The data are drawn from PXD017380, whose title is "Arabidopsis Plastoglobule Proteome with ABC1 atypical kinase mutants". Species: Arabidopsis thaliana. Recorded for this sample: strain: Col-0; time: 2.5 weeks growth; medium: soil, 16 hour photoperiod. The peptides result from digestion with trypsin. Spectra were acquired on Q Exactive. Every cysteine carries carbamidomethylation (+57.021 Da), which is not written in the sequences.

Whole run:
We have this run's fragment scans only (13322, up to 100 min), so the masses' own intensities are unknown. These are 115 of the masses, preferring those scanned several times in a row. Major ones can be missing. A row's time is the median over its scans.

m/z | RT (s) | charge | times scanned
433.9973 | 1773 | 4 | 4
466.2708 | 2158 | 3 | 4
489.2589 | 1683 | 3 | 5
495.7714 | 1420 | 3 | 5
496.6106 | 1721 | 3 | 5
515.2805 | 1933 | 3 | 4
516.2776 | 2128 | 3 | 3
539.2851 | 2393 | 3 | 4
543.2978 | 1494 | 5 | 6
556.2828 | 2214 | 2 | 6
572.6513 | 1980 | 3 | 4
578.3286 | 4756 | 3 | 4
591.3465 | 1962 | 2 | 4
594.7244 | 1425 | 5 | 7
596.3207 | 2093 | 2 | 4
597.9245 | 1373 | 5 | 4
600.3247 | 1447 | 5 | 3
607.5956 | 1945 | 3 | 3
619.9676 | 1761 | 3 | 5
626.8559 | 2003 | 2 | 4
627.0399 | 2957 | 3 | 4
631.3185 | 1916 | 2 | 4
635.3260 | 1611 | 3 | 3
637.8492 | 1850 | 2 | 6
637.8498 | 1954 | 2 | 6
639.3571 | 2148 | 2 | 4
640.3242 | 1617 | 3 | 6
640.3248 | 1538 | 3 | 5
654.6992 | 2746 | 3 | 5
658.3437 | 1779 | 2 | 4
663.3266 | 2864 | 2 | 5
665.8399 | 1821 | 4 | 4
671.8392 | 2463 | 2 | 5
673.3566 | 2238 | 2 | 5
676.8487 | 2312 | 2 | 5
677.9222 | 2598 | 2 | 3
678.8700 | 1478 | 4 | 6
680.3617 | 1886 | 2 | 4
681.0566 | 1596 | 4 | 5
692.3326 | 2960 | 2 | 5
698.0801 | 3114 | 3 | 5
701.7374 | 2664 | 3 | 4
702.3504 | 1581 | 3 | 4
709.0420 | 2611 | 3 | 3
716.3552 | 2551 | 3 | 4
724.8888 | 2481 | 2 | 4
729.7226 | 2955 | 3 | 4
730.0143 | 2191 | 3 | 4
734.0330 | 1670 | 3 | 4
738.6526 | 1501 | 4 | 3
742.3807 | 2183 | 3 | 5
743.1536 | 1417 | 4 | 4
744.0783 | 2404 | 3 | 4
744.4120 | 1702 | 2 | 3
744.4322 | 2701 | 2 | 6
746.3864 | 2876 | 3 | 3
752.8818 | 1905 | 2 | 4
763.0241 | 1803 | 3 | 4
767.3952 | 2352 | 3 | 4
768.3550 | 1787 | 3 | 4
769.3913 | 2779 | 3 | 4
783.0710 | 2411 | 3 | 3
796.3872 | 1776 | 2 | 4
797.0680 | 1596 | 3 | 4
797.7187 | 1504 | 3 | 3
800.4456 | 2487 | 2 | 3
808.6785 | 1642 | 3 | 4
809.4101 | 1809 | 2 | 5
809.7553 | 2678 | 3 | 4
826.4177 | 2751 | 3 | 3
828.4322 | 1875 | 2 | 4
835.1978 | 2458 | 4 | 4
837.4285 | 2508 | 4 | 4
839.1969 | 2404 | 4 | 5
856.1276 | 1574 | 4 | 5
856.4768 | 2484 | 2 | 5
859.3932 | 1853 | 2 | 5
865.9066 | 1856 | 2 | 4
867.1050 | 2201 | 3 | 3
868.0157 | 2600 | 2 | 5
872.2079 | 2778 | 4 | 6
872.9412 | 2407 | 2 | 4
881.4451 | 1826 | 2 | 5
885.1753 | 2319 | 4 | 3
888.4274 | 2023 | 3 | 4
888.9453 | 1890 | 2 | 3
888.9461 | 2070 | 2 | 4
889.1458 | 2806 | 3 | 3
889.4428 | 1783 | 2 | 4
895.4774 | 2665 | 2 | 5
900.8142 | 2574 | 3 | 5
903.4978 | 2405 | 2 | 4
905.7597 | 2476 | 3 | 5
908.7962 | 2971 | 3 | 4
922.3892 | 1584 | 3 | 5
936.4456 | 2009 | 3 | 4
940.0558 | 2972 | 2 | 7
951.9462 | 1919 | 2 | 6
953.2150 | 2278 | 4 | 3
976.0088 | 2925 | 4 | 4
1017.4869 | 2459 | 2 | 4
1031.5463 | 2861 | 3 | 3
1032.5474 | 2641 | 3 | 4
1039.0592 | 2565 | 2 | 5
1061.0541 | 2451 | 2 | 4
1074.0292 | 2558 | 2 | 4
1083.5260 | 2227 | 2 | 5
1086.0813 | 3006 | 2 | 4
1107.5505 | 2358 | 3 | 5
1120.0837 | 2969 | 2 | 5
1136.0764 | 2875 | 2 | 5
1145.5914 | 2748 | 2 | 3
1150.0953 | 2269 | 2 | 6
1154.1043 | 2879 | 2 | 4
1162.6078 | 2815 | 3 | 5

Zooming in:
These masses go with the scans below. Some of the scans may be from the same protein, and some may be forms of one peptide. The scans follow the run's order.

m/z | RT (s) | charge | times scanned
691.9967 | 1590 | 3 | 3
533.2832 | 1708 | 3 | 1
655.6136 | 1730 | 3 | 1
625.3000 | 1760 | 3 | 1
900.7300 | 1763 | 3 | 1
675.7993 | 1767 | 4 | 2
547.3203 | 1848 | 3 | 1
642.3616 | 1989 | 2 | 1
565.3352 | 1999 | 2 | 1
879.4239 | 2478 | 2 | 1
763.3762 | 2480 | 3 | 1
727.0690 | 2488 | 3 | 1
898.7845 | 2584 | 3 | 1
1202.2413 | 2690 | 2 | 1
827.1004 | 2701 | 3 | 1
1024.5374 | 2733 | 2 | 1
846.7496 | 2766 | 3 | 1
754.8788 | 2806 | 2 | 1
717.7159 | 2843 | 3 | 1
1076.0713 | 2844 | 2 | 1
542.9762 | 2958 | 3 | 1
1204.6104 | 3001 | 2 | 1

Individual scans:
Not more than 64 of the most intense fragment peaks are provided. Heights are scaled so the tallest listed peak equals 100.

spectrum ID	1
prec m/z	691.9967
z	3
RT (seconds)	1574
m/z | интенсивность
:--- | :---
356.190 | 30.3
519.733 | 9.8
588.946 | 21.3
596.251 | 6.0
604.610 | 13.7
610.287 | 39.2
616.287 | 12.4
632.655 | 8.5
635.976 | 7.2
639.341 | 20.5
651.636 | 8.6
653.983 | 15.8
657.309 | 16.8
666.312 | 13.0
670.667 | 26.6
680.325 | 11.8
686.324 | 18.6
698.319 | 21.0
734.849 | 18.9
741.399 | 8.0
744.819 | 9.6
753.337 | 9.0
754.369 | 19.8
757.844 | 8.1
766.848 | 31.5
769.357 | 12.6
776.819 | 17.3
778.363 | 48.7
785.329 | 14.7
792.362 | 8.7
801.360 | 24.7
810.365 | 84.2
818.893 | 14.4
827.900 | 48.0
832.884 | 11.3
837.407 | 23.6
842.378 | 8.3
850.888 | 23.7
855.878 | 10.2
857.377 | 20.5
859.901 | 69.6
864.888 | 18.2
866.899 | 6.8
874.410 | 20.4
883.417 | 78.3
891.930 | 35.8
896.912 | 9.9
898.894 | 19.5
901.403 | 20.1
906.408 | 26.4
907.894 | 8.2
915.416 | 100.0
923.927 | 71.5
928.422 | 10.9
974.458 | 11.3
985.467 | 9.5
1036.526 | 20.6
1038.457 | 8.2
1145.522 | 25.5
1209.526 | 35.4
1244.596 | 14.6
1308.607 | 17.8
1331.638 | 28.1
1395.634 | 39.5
Best candidate: NIQVSHSVGNHM(ox)DYDTLK (confidence 99%)
Source protein: Putative ion channel POLLUX-like 1 (At5g02940, Q8VZM7)
What each peak is:
b3: 356.190
y8^2: 519.733
y10-18^2: 596.251
y16^3: 616.287
y5: 639.341
y17^3: 653.983
parent-64^3: 670.667
parent-17^3: 686.324
y12^2: 698.319
y13-64^2: 734.849
y6: 754.369
y13-18^2: 757.844
y13^2: 766.848
y14-64^2: 778.363
y14-18^2: 801.360
y14^2: 810.365
y15-64^2: 827.900
y7-64: 837.407
y15-18^2: 850.888
b15^2: 857.377
y15^2: 859.901
y16-64^2: 891.930
b16-18^2: 898.894
y7: 901.403
b16^2: 907.894
y16-17^2: 915.416
y16^2: 923.927
y8-64: 974.458
b10: 1036.526
y8: 1038.457
y10-64: 1145.522
y10: 1209.526
y11-64: 1244.596
y11: 1308.607
y12-64: 1331.638
y12: 1395.634

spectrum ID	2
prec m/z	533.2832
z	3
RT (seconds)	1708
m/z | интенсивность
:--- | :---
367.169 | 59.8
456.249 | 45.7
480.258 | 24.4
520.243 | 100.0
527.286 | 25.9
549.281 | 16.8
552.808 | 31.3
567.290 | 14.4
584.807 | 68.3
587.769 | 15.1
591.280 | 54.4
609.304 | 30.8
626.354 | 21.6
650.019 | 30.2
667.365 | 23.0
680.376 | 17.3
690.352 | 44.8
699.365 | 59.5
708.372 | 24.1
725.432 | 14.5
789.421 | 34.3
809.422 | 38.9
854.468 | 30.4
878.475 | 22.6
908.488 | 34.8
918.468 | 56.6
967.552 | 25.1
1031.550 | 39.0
Best candidate: SITQHIEVVAPM(ox)EK (confidence 99%)
Source protein: RNA helicase (AT9943_LOCUS9820, A0A7G2EHK8)
What each peak is:
y4-64: 456.249
internal ITQH: 480.258
y4: 520.243
parent-18^3: 527.286
b5-18: 549.281
y10-64^2: 552.808
b5: 567.290
y10^2: 584.807
y5: 591.280
y6-64: 626.354
y12-64^2: 667.365
b6: 680.376
y6: 690.352
y12^2: 699.365
y7: 789.421
b7: 809.422
y8-64: 854.468
b8: 908.488
y8: 918.468
y9-64: 967.552
y9: 1031.550

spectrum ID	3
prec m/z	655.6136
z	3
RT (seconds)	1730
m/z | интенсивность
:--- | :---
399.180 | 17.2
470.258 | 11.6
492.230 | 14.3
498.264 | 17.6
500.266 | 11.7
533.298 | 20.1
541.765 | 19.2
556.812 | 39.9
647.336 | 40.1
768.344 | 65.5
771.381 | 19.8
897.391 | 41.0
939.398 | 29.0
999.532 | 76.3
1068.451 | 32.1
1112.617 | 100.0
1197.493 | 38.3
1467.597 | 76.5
Best candidate: VNFHPNDDEELM(diox)ETDK (confidence 40%)
Source protein: Putative ion channel POLLUX-like 1 (At5g02940, Q8VZM7), if the peptide is right
What each peak is:
internal NFH: 399.180
y4: 492.230
y6: 768.344
y7: 897.391
b8: 939.398
b9: 1068.451
b10: 1197.493
y12: 1467.597

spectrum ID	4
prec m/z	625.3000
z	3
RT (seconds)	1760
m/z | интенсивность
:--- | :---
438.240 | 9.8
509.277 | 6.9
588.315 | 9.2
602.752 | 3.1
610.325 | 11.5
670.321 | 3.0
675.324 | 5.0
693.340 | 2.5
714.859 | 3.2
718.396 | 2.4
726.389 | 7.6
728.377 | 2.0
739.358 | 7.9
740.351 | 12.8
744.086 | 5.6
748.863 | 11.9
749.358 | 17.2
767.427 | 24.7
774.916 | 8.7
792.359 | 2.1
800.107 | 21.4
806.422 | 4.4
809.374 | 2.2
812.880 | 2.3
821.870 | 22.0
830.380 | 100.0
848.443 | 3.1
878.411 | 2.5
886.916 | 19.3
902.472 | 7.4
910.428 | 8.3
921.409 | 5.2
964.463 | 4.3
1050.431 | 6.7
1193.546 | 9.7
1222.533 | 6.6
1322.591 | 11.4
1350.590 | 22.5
Best candidate: unknown

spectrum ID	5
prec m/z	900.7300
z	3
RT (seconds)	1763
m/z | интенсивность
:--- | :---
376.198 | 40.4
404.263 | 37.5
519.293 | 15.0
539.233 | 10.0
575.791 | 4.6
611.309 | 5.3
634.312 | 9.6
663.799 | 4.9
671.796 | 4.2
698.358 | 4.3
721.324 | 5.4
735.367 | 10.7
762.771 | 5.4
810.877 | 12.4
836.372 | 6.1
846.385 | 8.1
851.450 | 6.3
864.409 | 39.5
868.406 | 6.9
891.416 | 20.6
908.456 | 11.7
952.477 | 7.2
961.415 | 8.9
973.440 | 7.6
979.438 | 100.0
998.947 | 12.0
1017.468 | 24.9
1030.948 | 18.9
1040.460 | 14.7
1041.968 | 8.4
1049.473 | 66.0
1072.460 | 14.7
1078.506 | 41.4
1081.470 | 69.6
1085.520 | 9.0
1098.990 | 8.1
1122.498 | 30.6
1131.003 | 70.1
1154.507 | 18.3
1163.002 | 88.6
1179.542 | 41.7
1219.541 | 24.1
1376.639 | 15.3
Best candidate: DFLYTDM(ox)KTENM(ox)TVDETDDTRK (confidence 99%)
Source protein: Putative ion channel POLLUX-like 1 (At5g02940, Q8VZM7)
What each peak is:
y3: 404.263
y4: 519.293
y5: 634.312
y11^2: 663.799
y6: 735.367
y7: 864.409
y16^2: 973.440
y8: 979.438
y17-64^2: 998.947
y17^2: 1030.948
y18-64^2: 1049.473
y18-18^2: 1072.460
y9: 1078.506
y18^2: 1081.470
y19-64^2: 1131.003
y19^2: 1163.002
y10: 1179.542
y20^2: 1219.541
y12-64: 1376.639

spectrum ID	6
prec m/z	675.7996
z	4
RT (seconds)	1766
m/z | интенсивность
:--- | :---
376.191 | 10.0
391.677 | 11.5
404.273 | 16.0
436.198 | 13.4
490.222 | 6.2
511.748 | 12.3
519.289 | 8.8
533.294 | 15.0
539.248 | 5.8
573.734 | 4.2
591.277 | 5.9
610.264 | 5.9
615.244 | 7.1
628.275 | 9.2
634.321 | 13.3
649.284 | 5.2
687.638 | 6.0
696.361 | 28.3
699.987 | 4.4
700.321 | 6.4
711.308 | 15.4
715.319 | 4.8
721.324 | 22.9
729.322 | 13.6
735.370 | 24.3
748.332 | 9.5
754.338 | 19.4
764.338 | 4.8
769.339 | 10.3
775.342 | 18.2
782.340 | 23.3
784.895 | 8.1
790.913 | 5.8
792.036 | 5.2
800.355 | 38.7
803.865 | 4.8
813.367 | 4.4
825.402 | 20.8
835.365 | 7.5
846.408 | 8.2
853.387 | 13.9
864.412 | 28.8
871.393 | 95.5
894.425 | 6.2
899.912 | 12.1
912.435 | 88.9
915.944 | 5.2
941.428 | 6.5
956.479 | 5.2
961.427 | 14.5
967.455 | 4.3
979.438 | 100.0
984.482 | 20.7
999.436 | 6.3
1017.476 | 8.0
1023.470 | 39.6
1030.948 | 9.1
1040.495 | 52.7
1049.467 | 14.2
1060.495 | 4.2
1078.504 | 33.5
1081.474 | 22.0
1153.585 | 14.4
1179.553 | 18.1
The same neutral mass as scan 5, at another charge and at about the same time. Shared peaks include that scan's y5, y6, y7, y8, y9, y10, y17^2 and y18^2.
Best candidate: DFLYTDM(ox)KTENM(ox)TVDETDDTRK (confidence 99%)
Source protein: Putative ion channel POLLUX-like 1 (At5g02940, Q8VZM7)
What each peak is:
b3: 376.191
y8^2: 490.222
y4: 519.289
b4: 539.248
y5: 634.321
y16^3: 649.284
y17^3: 687.638
y18^3: 721.324
y6: 735.370
y20^3: 813.367
y7-18: 846.408
y7: 864.412
y15^2: 899.912
y8-18: 961.427
y8: 979.438
y17^2: 1030.948
y18-64^2: 1049.467
y9-18: 1060.495
y9: 1078.504
y18^2: 1081.474
y10: 1179.553

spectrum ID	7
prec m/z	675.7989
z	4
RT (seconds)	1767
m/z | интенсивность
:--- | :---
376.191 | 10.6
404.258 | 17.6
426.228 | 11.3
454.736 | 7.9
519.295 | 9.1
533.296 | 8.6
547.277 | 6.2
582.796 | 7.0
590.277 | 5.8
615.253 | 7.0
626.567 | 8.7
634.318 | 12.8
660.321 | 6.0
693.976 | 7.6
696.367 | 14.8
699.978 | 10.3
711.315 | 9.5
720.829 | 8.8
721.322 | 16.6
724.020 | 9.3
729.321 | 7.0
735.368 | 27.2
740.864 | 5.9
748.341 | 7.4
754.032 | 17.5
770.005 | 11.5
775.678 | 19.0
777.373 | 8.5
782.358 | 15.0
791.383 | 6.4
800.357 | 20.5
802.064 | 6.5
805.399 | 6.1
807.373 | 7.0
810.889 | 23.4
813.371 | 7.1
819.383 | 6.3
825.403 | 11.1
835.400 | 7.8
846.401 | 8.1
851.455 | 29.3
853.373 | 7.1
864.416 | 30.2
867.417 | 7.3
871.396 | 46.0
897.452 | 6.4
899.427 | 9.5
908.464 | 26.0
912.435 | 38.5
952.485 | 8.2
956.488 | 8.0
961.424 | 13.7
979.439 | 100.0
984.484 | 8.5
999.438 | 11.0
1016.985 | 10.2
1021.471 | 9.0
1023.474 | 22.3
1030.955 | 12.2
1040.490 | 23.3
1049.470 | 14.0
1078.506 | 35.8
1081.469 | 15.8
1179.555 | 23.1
Same neutral mass as scan 5, in a different charge state and at about the same time. The peaks in common include that scan's y5, y6, y7, y8, y9, y10, y17^2 and y18^2.
Best candidate: DFLYTDM(ox)KTENM(ox)TVDETDDTRK (confidence 99%)
Source protein: Putative ion channel POLLUX-like 1 (At5g02940, Q8VZM7)
What each peak is:
b3: 376.191
y3: 404.258
y4: 519.295
y10^2: 590.277
y5: 634.318
y12^2: 720.829
y18^3: 721.322
y6: 735.368
y19^3: 775.678
y20^3: 813.371
y7-18: 846.401
y7: 864.416
y8-18: 961.424
y8: 979.439
y17^2: 1030.955
y18-64^2: 1049.470
y9: 1078.506
y18^2: 1081.469
y10: 1179.555

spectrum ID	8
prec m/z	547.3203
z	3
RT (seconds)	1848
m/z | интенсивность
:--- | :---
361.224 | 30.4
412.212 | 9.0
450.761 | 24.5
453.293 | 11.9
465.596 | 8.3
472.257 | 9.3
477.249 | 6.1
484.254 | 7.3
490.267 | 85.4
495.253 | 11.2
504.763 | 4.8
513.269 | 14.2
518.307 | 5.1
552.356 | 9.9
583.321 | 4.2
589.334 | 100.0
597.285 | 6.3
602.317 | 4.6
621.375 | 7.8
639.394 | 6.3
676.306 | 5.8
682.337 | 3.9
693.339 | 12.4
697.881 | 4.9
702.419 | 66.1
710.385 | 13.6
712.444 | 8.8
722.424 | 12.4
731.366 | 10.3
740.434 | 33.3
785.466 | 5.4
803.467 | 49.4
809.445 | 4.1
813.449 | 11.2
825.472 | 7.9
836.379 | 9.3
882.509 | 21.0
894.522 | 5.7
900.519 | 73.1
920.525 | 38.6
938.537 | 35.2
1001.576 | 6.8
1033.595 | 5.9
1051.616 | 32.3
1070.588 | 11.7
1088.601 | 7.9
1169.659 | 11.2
Best candidate: KVPQVSTPTLVEVSR (confidence 99%)
Source protein: Albumin (ALB, P02769, Bos taurus), a common contaminant
What each peak is:
y3: 361.224
y8^2: 450.761
b4: 453.293
y4-18: 472.257
y4: 490.267
internal PQVST: 513.269
b5: 552.356
y5: 589.334
b6-18: 621.375
b6: 639.394
y13-18^2: 697.881
y6: 702.419
a7: 712.444
b7-18: 722.424
b7: 740.434
y7-18: 785.466
y7: 803.467
y8-18: 882.509
y8: 900.519
b9-18: 920.525
b9: 938.537
y9: 1001.576
b10-18: 1033.595
b10: 1051.616
y10-18: 1070.588
y10: 1088.601
y11-18: 1169.659

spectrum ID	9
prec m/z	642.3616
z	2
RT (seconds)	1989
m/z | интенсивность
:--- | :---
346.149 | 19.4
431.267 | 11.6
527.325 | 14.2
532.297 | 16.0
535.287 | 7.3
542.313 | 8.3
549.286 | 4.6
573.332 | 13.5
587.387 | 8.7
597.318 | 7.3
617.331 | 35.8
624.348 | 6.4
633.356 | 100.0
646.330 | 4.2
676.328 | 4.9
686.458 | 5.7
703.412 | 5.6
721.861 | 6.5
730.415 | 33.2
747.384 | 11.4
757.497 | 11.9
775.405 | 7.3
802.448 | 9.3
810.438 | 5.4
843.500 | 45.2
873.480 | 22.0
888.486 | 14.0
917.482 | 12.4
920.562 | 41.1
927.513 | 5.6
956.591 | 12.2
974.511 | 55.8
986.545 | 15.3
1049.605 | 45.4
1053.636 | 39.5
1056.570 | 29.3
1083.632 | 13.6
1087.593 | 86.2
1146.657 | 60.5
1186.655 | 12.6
Best candidate: HPEYAVSVLLR (confidence 98%)
Source protein: Albumin (ALB, P02769, Bos taurus), a common contaminant
What each peak is:
b3-18: 346.149
y5: 587.387
parent-18^2: 633.356
y6: 686.458
y7: 757.497
y8: 920.562
y9: 1049.605
y10: 1146.657

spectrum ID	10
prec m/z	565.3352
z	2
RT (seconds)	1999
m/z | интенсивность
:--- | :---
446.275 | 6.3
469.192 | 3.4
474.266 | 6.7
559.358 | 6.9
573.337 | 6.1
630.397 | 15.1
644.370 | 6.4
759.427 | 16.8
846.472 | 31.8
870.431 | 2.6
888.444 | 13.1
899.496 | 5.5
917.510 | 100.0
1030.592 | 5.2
Best candidate: VIASEALSAIR (confidence 99%)
Source protein: Translation factor GUF1 homolog, chloroplastic (At5g08650, Q9FNM5)
What each peak is:
y4: 446.275
y5: 559.358
y6: 630.397
y8: 846.472
y9-18: 899.496
y9: 917.510
y10: 1030.592

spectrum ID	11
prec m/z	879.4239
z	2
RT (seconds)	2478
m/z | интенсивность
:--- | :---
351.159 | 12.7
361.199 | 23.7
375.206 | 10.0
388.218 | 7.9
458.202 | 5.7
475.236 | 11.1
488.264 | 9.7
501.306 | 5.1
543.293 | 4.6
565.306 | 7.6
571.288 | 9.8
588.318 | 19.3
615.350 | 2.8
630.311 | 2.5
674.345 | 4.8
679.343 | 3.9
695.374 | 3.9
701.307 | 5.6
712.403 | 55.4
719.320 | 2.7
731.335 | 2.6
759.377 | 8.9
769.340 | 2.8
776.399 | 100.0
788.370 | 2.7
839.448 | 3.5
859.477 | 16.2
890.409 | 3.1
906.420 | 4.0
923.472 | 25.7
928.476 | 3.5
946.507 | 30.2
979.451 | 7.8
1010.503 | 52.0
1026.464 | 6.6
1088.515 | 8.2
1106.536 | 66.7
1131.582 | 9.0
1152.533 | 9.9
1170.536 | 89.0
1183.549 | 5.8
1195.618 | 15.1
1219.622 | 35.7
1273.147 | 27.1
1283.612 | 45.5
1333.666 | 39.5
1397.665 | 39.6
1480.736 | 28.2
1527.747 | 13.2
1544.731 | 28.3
Best candidate: NVFNLCSFPNLTGM(ox)K (confidence 99%)
Source protein: Putative ion channel POLLUX-like 1 (At5g02940, Q8VZM7)
What each peak is:
internal FNL: 375.206
b4-17: 458.202
b4: 475.236
y5-64: 501.306
y5: 565.306
b5-17: 571.288
b5: 588.318
y6-64: 615.350
y6: 679.343
y7-64: 712.403
y7-17: 759.377
y7: 776.399
y8-64: 859.477
y8: 923.472
y9-64: 946.507
y9: 1010.503
y10-64: 1106.536
y10-18: 1152.533
y10: 1170.536
y11-64: 1219.622
y11: 1283.612
y12-64: 1333.666
y12: 1397.665
y13-64: 1480.736
y13: 1544.731

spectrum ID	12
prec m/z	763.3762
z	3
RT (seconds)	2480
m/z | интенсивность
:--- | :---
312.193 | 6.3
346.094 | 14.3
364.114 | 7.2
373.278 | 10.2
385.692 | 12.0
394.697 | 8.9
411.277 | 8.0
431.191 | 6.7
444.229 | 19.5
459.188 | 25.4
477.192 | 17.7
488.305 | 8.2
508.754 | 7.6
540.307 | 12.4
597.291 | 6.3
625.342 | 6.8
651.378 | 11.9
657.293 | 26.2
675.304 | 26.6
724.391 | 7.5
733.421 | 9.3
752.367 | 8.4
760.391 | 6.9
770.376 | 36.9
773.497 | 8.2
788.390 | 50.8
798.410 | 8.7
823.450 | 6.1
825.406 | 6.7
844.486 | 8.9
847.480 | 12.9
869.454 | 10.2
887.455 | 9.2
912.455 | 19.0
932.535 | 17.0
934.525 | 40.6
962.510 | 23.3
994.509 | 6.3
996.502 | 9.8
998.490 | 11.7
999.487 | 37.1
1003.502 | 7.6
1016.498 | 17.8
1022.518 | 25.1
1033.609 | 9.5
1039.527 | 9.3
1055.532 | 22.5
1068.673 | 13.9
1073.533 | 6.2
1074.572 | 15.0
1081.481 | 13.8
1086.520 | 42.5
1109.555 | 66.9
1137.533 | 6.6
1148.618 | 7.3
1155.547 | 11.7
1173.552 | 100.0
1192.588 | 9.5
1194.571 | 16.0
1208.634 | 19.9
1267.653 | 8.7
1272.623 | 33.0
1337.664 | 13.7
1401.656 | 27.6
Best candidate: M(ox)ESIPTIVEVSSSNM(ox)YDLLK (confidence 99%)
Source protein: Putative ion channel POLLUX-like 1 (At5g02940, Q8VZM7)
What each peak is:
internal IPT: 312.193
b3: 364.114
y3: 373.278
b4-18: 459.188
y4: 488.305
internal PTIVE: 540.307
y5: 651.378
b6-18: 657.293
b6: 675.304
b7-64: 724.391
a7: 760.391
b7-18: 770.376
b7: 788.390
y6: 798.410
b8-18: 869.454
b8: 887.455
y7: 912.455
b9-18: 998.490
y8: 999.487
b9: 1016.498
y9-64: 1022.518
y9: 1086.520
y10-64: 1109.555
y10-18: 1155.547
y10: 1173.552
y11: 1272.623
y12-64: 1337.664
y12: 1401.656

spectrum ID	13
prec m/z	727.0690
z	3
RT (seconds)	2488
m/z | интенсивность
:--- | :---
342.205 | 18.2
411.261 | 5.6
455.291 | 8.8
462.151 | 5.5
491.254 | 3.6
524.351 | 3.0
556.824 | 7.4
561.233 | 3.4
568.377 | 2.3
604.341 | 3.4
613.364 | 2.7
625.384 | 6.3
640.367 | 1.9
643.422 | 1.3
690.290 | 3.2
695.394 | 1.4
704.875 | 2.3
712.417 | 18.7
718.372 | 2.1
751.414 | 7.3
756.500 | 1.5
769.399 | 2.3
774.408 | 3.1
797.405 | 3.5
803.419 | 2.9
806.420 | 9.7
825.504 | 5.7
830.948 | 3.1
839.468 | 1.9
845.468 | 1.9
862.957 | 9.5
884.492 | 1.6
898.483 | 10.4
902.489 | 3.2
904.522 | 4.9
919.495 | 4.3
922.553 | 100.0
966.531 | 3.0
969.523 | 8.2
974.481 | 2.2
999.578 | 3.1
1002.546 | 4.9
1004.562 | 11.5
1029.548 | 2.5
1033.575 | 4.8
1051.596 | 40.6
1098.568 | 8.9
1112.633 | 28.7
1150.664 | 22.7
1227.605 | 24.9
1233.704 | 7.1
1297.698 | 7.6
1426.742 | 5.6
Best candidate: LDILINAEM(ox)VEPLSTIVHR (confidence 99%)
Source protein: Translation factor GUF1 homolog, chloroplastic (At5g08650, Q9FNM5)
What each peak is:
b3: 342.205
b4: 455.291
b5: 568.377
y5: 625.384
y6-17: 695.394
y12-18^2: 704.875
y6: 712.417
y14-18^2: 797.405
y14^2: 806.420
y7: 825.504
y15^2: 862.957
y16^2: 919.495
y8: 922.553
b9: 1029.548
y9-18: 1033.575
y9: 1051.596
y10: 1150.664
y11-64: 1233.704
y11: 1297.698
y12: 1426.742

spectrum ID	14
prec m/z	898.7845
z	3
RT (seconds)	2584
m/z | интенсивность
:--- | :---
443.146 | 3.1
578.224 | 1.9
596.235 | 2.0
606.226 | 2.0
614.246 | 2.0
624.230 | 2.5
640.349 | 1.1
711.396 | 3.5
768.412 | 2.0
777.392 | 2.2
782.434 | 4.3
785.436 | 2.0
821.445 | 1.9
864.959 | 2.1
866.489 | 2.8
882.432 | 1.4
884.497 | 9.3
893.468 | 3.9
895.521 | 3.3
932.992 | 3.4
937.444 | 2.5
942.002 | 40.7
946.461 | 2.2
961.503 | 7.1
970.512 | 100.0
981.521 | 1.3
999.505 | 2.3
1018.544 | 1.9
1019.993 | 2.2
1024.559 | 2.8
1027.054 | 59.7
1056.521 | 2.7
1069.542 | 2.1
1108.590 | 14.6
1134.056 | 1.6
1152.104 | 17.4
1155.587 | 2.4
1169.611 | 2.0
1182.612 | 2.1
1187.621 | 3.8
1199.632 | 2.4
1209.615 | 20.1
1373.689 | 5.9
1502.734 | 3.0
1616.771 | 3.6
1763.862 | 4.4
Best candidate: EFDSYLGPGSSLEILSDVPLEDRR (confidence 99%)
Source protein: Putative ion channel POLLUX-like 1 (At5g02940, Q8VZM7)
What each peak is:
b5-18: 624.230
y6-17: 768.412
y6: 785.436
y14^2: 821.445
y15^2: 864.959
y7-18: 866.489
y7: 884.497
y16^2: 893.468
y17-18^2: 932.992
y17^2: 942.002
y18-18^2: 961.503
y18^2: 970.512
y8-18: 981.521
y19-17^2: 1018.544
y19^2: 1027.054
y9-17: 1069.542
y20^2: 1108.590
y21^2: 1152.104
y10-17: 1182.612
y10: 1199.632
y22^2: 1209.615
Looks chimeric with: AEDLDLFQFNEGEYELAAQLHSR [z=3] - y6 711.396, y7 782.434, y9 1024.559, y10 1187.621, y12 1373.689, y13 1502.734, y14 1616.771

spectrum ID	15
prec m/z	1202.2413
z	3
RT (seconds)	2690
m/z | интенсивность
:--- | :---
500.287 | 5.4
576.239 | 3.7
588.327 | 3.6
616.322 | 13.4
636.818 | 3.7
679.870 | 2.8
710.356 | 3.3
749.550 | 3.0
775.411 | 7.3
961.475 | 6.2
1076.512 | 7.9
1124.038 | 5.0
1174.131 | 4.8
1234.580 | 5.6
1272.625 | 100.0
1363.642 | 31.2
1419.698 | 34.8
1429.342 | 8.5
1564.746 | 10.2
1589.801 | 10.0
Best candidate: KAESSLPGYEEATPM(ox)VFCGLFPVDADQFPDLR with an M+2 precursor (confidence 80%) / KAESSLPGYEEATP(ox)MVFCGLFPVDADQFPDLR with an M+2 precursor (confidence 10%)
The peaks do not settle the modification site.
Source protein: Translation factor GUF1 homolog, chloroplastic (At5g08650, Q9FNM5)
What each peak is, assuming the first:
y4: 500.287
y11^2: 636.818
y12^2: 710.356
y6: 775.411
y8: 961.475
y9: 1076.512
y11: 1272.625
b13: 1363.642
y12: 1419.698
y14: 1589.801

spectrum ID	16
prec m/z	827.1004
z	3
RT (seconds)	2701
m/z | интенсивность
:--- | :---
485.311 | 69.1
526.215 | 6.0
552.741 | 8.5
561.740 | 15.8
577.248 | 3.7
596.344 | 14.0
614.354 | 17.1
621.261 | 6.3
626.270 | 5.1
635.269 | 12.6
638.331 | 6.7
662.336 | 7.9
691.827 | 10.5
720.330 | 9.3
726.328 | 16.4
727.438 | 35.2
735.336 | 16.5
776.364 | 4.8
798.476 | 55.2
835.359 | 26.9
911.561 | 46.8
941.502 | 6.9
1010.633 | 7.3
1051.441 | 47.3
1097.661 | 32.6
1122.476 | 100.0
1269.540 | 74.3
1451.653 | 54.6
Best candidate: GDRYEVDTDAFLSVLALEPIQK (confidence 99%)
Source protein: Putative ion channel POLLUX-like 1 (At5g02940, Q8VZM7)
What each peak is:
y4: 485.311
b9^2: 526.215
b10-18^2: 552.741
b10^2: 561.740
y5-18: 596.344
y5: 614.354
b5: 621.261
b11-18^2: 626.270
b11^2: 635.269
b12^2: 691.827
b6: 720.330
b13-18^2: 726.328
y6: 727.438
b13^2: 735.336
b14-17^2: 776.364
y7: 798.476
b7: 835.359
y8: 911.561
y9: 1010.633
b9: 1051.441
y10: 1097.661
b10: 1122.476
b11: 1269.540
b13-18: 1451.653

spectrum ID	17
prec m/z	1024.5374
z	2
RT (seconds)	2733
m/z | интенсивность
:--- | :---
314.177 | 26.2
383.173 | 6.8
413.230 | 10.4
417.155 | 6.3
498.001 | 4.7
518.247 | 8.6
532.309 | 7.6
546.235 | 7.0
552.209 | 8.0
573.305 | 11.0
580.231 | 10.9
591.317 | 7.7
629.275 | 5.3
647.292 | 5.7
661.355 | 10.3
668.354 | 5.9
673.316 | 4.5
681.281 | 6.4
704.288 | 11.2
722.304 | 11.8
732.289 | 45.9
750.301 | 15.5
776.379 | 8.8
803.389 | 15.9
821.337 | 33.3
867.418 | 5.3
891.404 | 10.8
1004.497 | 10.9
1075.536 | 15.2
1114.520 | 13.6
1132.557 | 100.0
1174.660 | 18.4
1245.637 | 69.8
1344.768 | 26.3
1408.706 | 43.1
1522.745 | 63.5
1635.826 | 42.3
Best candidate: ALEVLNYLGALDDEGNLTK (confidence 99%)
Source protein: Probable pre-mRNA-splicing factor ATP-dependent RNA helicase DEAH3 (At2g47250, O22899)
What each peak is:
b3: 314.177
y5: 532.309
y6: 661.355
y7: 776.379
y8: 891.404
y9: 1004.497
y10: 1075.536
y11-18: 1114.520
y11: 1132.557
y12: 1245.637
y13: 1408.706
y14: 1522.745
y15: 1635.826

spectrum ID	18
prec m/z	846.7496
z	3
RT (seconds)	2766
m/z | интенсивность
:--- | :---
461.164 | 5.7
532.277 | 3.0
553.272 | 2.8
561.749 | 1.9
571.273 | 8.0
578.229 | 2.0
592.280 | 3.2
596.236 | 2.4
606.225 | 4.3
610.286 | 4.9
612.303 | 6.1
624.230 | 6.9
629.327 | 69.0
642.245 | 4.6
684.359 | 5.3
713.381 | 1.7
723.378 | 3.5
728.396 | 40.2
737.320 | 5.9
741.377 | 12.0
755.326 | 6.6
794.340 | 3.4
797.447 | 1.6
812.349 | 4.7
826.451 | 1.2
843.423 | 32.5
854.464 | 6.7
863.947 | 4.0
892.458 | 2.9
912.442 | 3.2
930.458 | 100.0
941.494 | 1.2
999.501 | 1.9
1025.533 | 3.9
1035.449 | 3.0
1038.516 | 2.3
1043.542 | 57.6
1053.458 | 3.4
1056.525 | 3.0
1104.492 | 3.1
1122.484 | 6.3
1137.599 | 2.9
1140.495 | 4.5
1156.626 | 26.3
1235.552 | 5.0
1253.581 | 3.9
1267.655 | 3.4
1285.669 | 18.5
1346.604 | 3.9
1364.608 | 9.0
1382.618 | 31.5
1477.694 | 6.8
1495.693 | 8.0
Against scan 14, the neutral mass is about 156.10 Da lighter. Moved by the same mass, divided by the ion's charge: scan 14's y6 to 629.327 (y5 here), y7 to 728.396 (y6 here), y10 to 1043.542 (y9 here), y17^2 to 863.947 (y16^2 here), y18^2 to 892.458 (y17^2 here).
Best candidate: EFDSYLGPGSSLEILSDVPLEDR (confidence 99%)
Source protein: Putative ion channel POLLUX-like 1 (At5g02940, Q8VZM7)
What each peak is:
b4-18: 461.164
y4: 532.277
internal PGSSLE: 571.273
y5-17: 612.303
b5-18: 624.230
y5: 629.327
b5: 642.245
y6: 728.396
b6-18: 737.320
b6: 755.326
b7-18: 794.340
b7: 812.349
y7: 843.423
y16^2: 863.947
y17^2: 892.458
y8-18: 912.442
y8: 930.458
y9-18: 1025.533
b10-18: 1035.449
y9: 1043.542
b10: 1053.458
b11-18: 1122.484
b11: 1140.495
y10: 1156.626
b12-18: 1235.552
b12: 1253.581
y11-18: 1267.655
y11: 1285.669
b13-18: 1364.608
b13: 1382.618
b14-18: 1477.694
b14: 1495.693

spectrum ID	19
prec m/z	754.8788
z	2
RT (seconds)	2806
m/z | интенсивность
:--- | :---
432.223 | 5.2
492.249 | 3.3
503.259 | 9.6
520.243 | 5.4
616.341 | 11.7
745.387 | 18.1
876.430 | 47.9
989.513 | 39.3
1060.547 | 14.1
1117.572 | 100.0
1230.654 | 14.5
Best candidate: DYIGALMELAQER (confidence 99%)
Source protein: Translation factor GUF1 homolog, chloroplastic (At5g08650, Q9FNM5)
What each peak is:
y3: 432.223
a5: 492.249
y4: 503.259
b5: 520.243
y5: 616.341
y6: 745.387
y7: 876.430
y8: 989.513
y9: 1060.547
y10: 1117.572
y11: 1230.654

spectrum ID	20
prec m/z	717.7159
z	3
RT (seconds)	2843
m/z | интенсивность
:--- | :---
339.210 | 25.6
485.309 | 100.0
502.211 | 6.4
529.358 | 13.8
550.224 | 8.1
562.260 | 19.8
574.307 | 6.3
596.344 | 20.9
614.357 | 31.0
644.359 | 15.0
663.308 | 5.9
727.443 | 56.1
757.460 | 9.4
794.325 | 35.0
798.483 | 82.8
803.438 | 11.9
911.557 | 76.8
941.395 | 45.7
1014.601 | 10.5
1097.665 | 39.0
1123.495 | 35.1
Against scan 16, this peptide measures about 328.15 Da lighter. The peaks in common include that scan's y4, y5, y6, y7, y8 and y10. Moved by the same mass: scan 16's b10 to 794.325 (b7 here), b11 to 941.395 (b8 here).
Best candidate: YEVDTDAFLSVLALEPIQK (confidence 90%)
Source protein: Putative ion channel POLLUX-like 1 (At5g02940, Q8VZM7)
What each peak is:
y4: 485.309
y5-18: 596.344
y5: 614.357
y6: 727.443
b7: 794.325
y7: 798.483
y8: 911.557
b8: 941.395
y10: 1097.665
b10-18: 1123.495

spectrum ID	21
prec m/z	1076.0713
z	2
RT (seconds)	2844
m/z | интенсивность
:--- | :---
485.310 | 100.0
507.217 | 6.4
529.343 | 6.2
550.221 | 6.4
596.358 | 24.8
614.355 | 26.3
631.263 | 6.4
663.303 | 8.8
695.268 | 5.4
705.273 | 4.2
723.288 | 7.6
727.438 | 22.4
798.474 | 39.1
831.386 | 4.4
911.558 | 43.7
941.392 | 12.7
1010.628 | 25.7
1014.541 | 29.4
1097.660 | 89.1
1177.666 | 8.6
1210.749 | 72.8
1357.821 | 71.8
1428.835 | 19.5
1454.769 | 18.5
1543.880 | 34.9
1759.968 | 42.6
The same neutral mass as scan 20, at another charge and at about the same time. Shared peaks include that scan's b8, y4, y5, y6, y7, y8 and y10.
Best candidate: YEVDTDAFLSVLALEPIQK (confidence 99%)
Source protein: Putative ion channel POLLUX-like 1 (At5g02940, Q8VZM7)
What each peak is:
y4: 485.310
b4: 507.217
y5: 614.355
b6-18: 705.273
b6: 723.288
y6: 727.438
y7: 798.474
y8: 911.558
b8: 941.392
y9: 1010.628
y10: 1097.660
y11: 1210.749
y12: 1357.821
y13: 1428.835
y14: 1543.880
y16: 1759.968

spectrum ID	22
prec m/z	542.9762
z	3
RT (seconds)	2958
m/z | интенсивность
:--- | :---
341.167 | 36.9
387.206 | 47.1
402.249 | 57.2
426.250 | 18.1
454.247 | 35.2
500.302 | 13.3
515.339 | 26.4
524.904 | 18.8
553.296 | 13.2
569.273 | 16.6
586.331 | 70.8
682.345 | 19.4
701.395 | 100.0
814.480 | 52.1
Best candidate: EGIGITEILDAIVQR (confidence 90%)
Source protein: Translation factor GUF1 homolog, chloroplastic (At5g08650, Q9FNM5)
What each peak is:
y3: 402.249
y4: 515.339
b6-18: 553.296
b7-18: 682.345
y6: 701.395
y7: 814.480

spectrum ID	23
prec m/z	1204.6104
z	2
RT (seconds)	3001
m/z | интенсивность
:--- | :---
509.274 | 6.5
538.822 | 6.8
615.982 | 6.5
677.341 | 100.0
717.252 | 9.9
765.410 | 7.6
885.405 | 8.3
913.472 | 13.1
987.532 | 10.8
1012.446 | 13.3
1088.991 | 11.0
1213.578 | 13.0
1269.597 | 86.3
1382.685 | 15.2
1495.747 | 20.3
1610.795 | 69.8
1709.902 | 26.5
Best candidate: INITDAAVDLLGSLGYDPNYGAR (confidence 90%)
Source protein: Chaperone protein ClpB3, chloroplastic (CLPB3, Q9LF37)
What each peak is:
y6: 677.341
b9: 913.472
y9: 1012.446
y12: 1269.597
y13: 1382.685
y14: 1495.747
y15: 1610.795

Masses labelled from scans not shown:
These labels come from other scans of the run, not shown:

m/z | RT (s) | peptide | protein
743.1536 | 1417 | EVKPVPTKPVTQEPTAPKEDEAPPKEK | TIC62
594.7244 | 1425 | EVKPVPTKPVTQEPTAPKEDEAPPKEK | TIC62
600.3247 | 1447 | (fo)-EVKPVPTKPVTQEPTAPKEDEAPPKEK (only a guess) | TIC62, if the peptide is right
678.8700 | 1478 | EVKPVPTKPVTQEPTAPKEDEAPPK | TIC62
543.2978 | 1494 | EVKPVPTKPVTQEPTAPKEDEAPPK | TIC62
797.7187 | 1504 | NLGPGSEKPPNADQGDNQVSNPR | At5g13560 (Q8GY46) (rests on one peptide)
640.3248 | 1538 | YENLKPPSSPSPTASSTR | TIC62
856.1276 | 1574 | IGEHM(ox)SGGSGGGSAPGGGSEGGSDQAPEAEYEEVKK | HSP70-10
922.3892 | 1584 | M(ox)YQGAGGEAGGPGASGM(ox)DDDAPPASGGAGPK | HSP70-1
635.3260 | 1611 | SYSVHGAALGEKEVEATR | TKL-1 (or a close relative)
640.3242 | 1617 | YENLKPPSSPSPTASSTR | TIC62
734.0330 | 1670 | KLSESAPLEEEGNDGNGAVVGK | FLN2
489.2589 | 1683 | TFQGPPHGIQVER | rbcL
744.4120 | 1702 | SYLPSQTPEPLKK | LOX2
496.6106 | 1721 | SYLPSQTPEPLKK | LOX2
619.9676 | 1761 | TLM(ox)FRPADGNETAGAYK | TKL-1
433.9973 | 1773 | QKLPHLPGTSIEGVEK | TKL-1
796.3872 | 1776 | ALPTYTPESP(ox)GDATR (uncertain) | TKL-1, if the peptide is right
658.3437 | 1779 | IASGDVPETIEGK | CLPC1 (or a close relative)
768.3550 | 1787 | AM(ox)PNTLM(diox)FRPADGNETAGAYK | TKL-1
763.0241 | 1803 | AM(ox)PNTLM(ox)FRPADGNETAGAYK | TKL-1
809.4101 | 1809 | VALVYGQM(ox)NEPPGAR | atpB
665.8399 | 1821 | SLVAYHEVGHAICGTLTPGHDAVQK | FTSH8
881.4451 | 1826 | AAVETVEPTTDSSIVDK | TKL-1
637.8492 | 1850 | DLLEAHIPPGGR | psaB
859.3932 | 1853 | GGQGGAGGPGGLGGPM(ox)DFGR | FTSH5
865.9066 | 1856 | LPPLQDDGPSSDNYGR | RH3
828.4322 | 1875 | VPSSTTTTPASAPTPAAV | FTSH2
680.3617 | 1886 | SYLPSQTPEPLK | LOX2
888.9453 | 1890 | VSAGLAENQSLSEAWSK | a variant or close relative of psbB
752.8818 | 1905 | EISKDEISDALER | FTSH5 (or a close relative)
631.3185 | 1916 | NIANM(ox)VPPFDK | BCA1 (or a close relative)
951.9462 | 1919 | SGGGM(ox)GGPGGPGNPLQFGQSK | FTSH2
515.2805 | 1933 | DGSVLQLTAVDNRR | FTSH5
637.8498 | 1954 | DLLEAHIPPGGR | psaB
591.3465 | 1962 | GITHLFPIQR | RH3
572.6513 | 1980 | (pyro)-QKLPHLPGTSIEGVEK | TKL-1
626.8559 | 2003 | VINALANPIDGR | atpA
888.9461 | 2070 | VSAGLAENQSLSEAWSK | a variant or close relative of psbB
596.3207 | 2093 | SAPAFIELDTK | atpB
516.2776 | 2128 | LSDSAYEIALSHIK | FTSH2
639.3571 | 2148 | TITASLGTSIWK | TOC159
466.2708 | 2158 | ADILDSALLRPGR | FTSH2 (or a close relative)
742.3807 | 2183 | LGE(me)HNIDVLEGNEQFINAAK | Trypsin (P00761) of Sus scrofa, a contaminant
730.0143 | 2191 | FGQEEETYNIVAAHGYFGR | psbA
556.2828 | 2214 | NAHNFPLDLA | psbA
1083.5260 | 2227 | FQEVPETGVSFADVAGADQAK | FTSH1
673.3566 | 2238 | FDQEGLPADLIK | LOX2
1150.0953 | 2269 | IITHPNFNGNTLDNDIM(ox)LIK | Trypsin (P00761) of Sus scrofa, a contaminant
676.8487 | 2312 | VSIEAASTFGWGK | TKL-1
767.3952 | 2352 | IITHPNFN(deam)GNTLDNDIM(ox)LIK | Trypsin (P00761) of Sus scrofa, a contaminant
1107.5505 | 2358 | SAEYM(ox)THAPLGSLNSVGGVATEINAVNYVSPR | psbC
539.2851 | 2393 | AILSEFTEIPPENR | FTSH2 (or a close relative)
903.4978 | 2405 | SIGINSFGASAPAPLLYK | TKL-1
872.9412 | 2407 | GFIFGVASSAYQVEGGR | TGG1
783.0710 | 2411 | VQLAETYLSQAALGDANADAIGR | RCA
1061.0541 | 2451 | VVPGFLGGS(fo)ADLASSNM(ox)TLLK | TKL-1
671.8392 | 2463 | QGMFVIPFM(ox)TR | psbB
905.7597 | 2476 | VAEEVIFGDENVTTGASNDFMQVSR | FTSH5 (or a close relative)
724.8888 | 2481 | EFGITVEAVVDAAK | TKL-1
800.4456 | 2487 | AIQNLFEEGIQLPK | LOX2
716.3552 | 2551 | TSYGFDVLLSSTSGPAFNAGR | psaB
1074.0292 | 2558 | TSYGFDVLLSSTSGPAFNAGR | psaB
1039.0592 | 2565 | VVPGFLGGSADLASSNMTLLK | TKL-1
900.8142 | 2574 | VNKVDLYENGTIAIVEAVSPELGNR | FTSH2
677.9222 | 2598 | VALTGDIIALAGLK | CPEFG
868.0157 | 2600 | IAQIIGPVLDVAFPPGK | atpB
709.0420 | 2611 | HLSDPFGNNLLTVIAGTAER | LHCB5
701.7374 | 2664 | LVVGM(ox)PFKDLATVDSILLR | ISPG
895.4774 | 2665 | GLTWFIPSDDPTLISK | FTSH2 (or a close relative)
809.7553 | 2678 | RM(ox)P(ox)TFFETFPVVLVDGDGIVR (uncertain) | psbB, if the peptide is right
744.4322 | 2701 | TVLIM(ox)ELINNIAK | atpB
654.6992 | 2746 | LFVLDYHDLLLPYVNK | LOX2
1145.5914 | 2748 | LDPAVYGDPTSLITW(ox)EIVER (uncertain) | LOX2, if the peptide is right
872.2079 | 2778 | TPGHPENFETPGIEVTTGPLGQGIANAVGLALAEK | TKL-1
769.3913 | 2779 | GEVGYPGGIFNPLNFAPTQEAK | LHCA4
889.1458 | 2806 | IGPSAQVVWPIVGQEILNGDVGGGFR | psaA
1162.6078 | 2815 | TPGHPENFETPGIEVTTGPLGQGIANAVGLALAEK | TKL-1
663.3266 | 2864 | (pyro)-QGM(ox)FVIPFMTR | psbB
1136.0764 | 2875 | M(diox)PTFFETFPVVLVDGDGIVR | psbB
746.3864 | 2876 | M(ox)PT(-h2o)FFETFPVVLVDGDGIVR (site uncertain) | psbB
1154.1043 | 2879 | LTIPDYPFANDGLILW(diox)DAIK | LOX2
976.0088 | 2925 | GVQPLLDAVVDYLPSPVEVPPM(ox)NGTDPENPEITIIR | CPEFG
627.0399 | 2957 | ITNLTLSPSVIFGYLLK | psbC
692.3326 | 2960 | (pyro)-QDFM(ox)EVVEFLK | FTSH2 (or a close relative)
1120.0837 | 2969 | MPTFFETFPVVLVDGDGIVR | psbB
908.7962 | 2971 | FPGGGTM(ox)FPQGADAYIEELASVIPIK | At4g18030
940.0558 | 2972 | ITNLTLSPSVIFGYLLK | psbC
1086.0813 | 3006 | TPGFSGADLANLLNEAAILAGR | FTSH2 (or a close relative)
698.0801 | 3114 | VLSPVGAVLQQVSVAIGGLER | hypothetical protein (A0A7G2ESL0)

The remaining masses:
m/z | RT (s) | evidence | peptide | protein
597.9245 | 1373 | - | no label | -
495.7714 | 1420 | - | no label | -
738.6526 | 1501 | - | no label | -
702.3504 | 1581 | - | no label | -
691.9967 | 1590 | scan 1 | NIQVSHSVGNHM(ox)DYDTLK | At5g02940
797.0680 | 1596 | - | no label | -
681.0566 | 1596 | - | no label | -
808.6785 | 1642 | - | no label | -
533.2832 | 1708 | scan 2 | SITQHIEVVAPM(ox)EK | RNA helicase (A0A7G2EHK8)
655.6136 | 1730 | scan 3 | VNFHPNDDEELM(diox)ETDK (only a guess) | At5g02940, if the peptide is right
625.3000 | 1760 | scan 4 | no label | -
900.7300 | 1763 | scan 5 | DFLYTDM(ox)KTENM(ox)TVDETDDTRK | At5g02940
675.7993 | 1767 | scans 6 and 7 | DFLYTDM(ox)KTENM(ox)TVDETDDTRK | At5g02940
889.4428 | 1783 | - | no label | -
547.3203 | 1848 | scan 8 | KVPQVSTPTLVEVSR | ALB of Bos taurus, a contaminant
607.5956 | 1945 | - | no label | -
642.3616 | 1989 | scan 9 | HPEYAVSVLLR | ALB of Bos taurus, a contaminant
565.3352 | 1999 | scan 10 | VIASEALSAIR | At5g08650
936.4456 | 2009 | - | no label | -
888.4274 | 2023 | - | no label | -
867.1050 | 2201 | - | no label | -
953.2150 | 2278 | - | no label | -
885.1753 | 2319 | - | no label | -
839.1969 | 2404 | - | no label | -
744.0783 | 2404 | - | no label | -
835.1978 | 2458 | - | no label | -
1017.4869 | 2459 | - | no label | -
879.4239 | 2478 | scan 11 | NVFNLCSFPNLTGM(ox)K | At5g02940
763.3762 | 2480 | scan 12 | M(ox)ESIPTIVEVSSSNM(ox)YDLLK | At5g02940
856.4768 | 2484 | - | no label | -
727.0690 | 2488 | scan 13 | LDILINAEM(ox)VEPLSTIVHR | At5g08650
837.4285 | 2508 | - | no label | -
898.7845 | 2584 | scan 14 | EFDSYLGPGSSLEILSDVPLEDRR | At5g02940
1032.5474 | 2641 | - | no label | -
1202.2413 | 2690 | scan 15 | KAESSLPGYEEATPM(ox)VFCGLFPVDADQFPDLR with an M+2 precursor (site uncertain) | At5g08650
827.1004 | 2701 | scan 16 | GDRYEVDTDAFLSVLALEPIQK | At5g02940
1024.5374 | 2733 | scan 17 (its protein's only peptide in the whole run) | ALEVLNYLGALDDEGNLTK | At2g47250 (rests on one peptide)
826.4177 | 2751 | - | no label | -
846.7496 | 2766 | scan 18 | EFDSYLGPGSSLEILSDVPLEDR | At5g02940
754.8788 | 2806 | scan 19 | DYIGALMELAQER | At5g08650
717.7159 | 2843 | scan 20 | YEVDTDAFLSVLALEPIQK | At5g02940
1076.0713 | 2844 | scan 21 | YEVDTDAFLSVLALEPIQK | At5g02940
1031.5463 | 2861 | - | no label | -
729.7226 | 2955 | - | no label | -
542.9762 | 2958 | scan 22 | EGIGITEILDAIVQR | At5g08650
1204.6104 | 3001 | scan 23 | INITDAAVDLLGSLGYDPNYGAR | CLPB3
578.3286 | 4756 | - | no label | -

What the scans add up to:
- Scans 1, 5, 6, 7, 11, 12, 14, 16, 18, 20 and 21: 8 peptides of Putative ion channel POLLUX-like 1 (At5g02940, Q8VZM7). These scans cover residues 355-396, 436-450, 497-518, 568-591 and 604-621 of its 813 residues. Scan 3 may belong here too.
- Scans 8 and 9: 2 peptides of Albumin (ALB, P02769, Bos taurus), a common contaminant. These scans cover residues 361-371 and 437-451 of its 607 residues.
- Scans 10, 13, 15, 19 and 22: 5 peptides of Translation factor GUF1 homolog, chloroplastic (At5g08650, Q9FNM5). These scans cover residues 246-260, 361-392, 494-506, 565-583 and 618-628 of its 681 residues.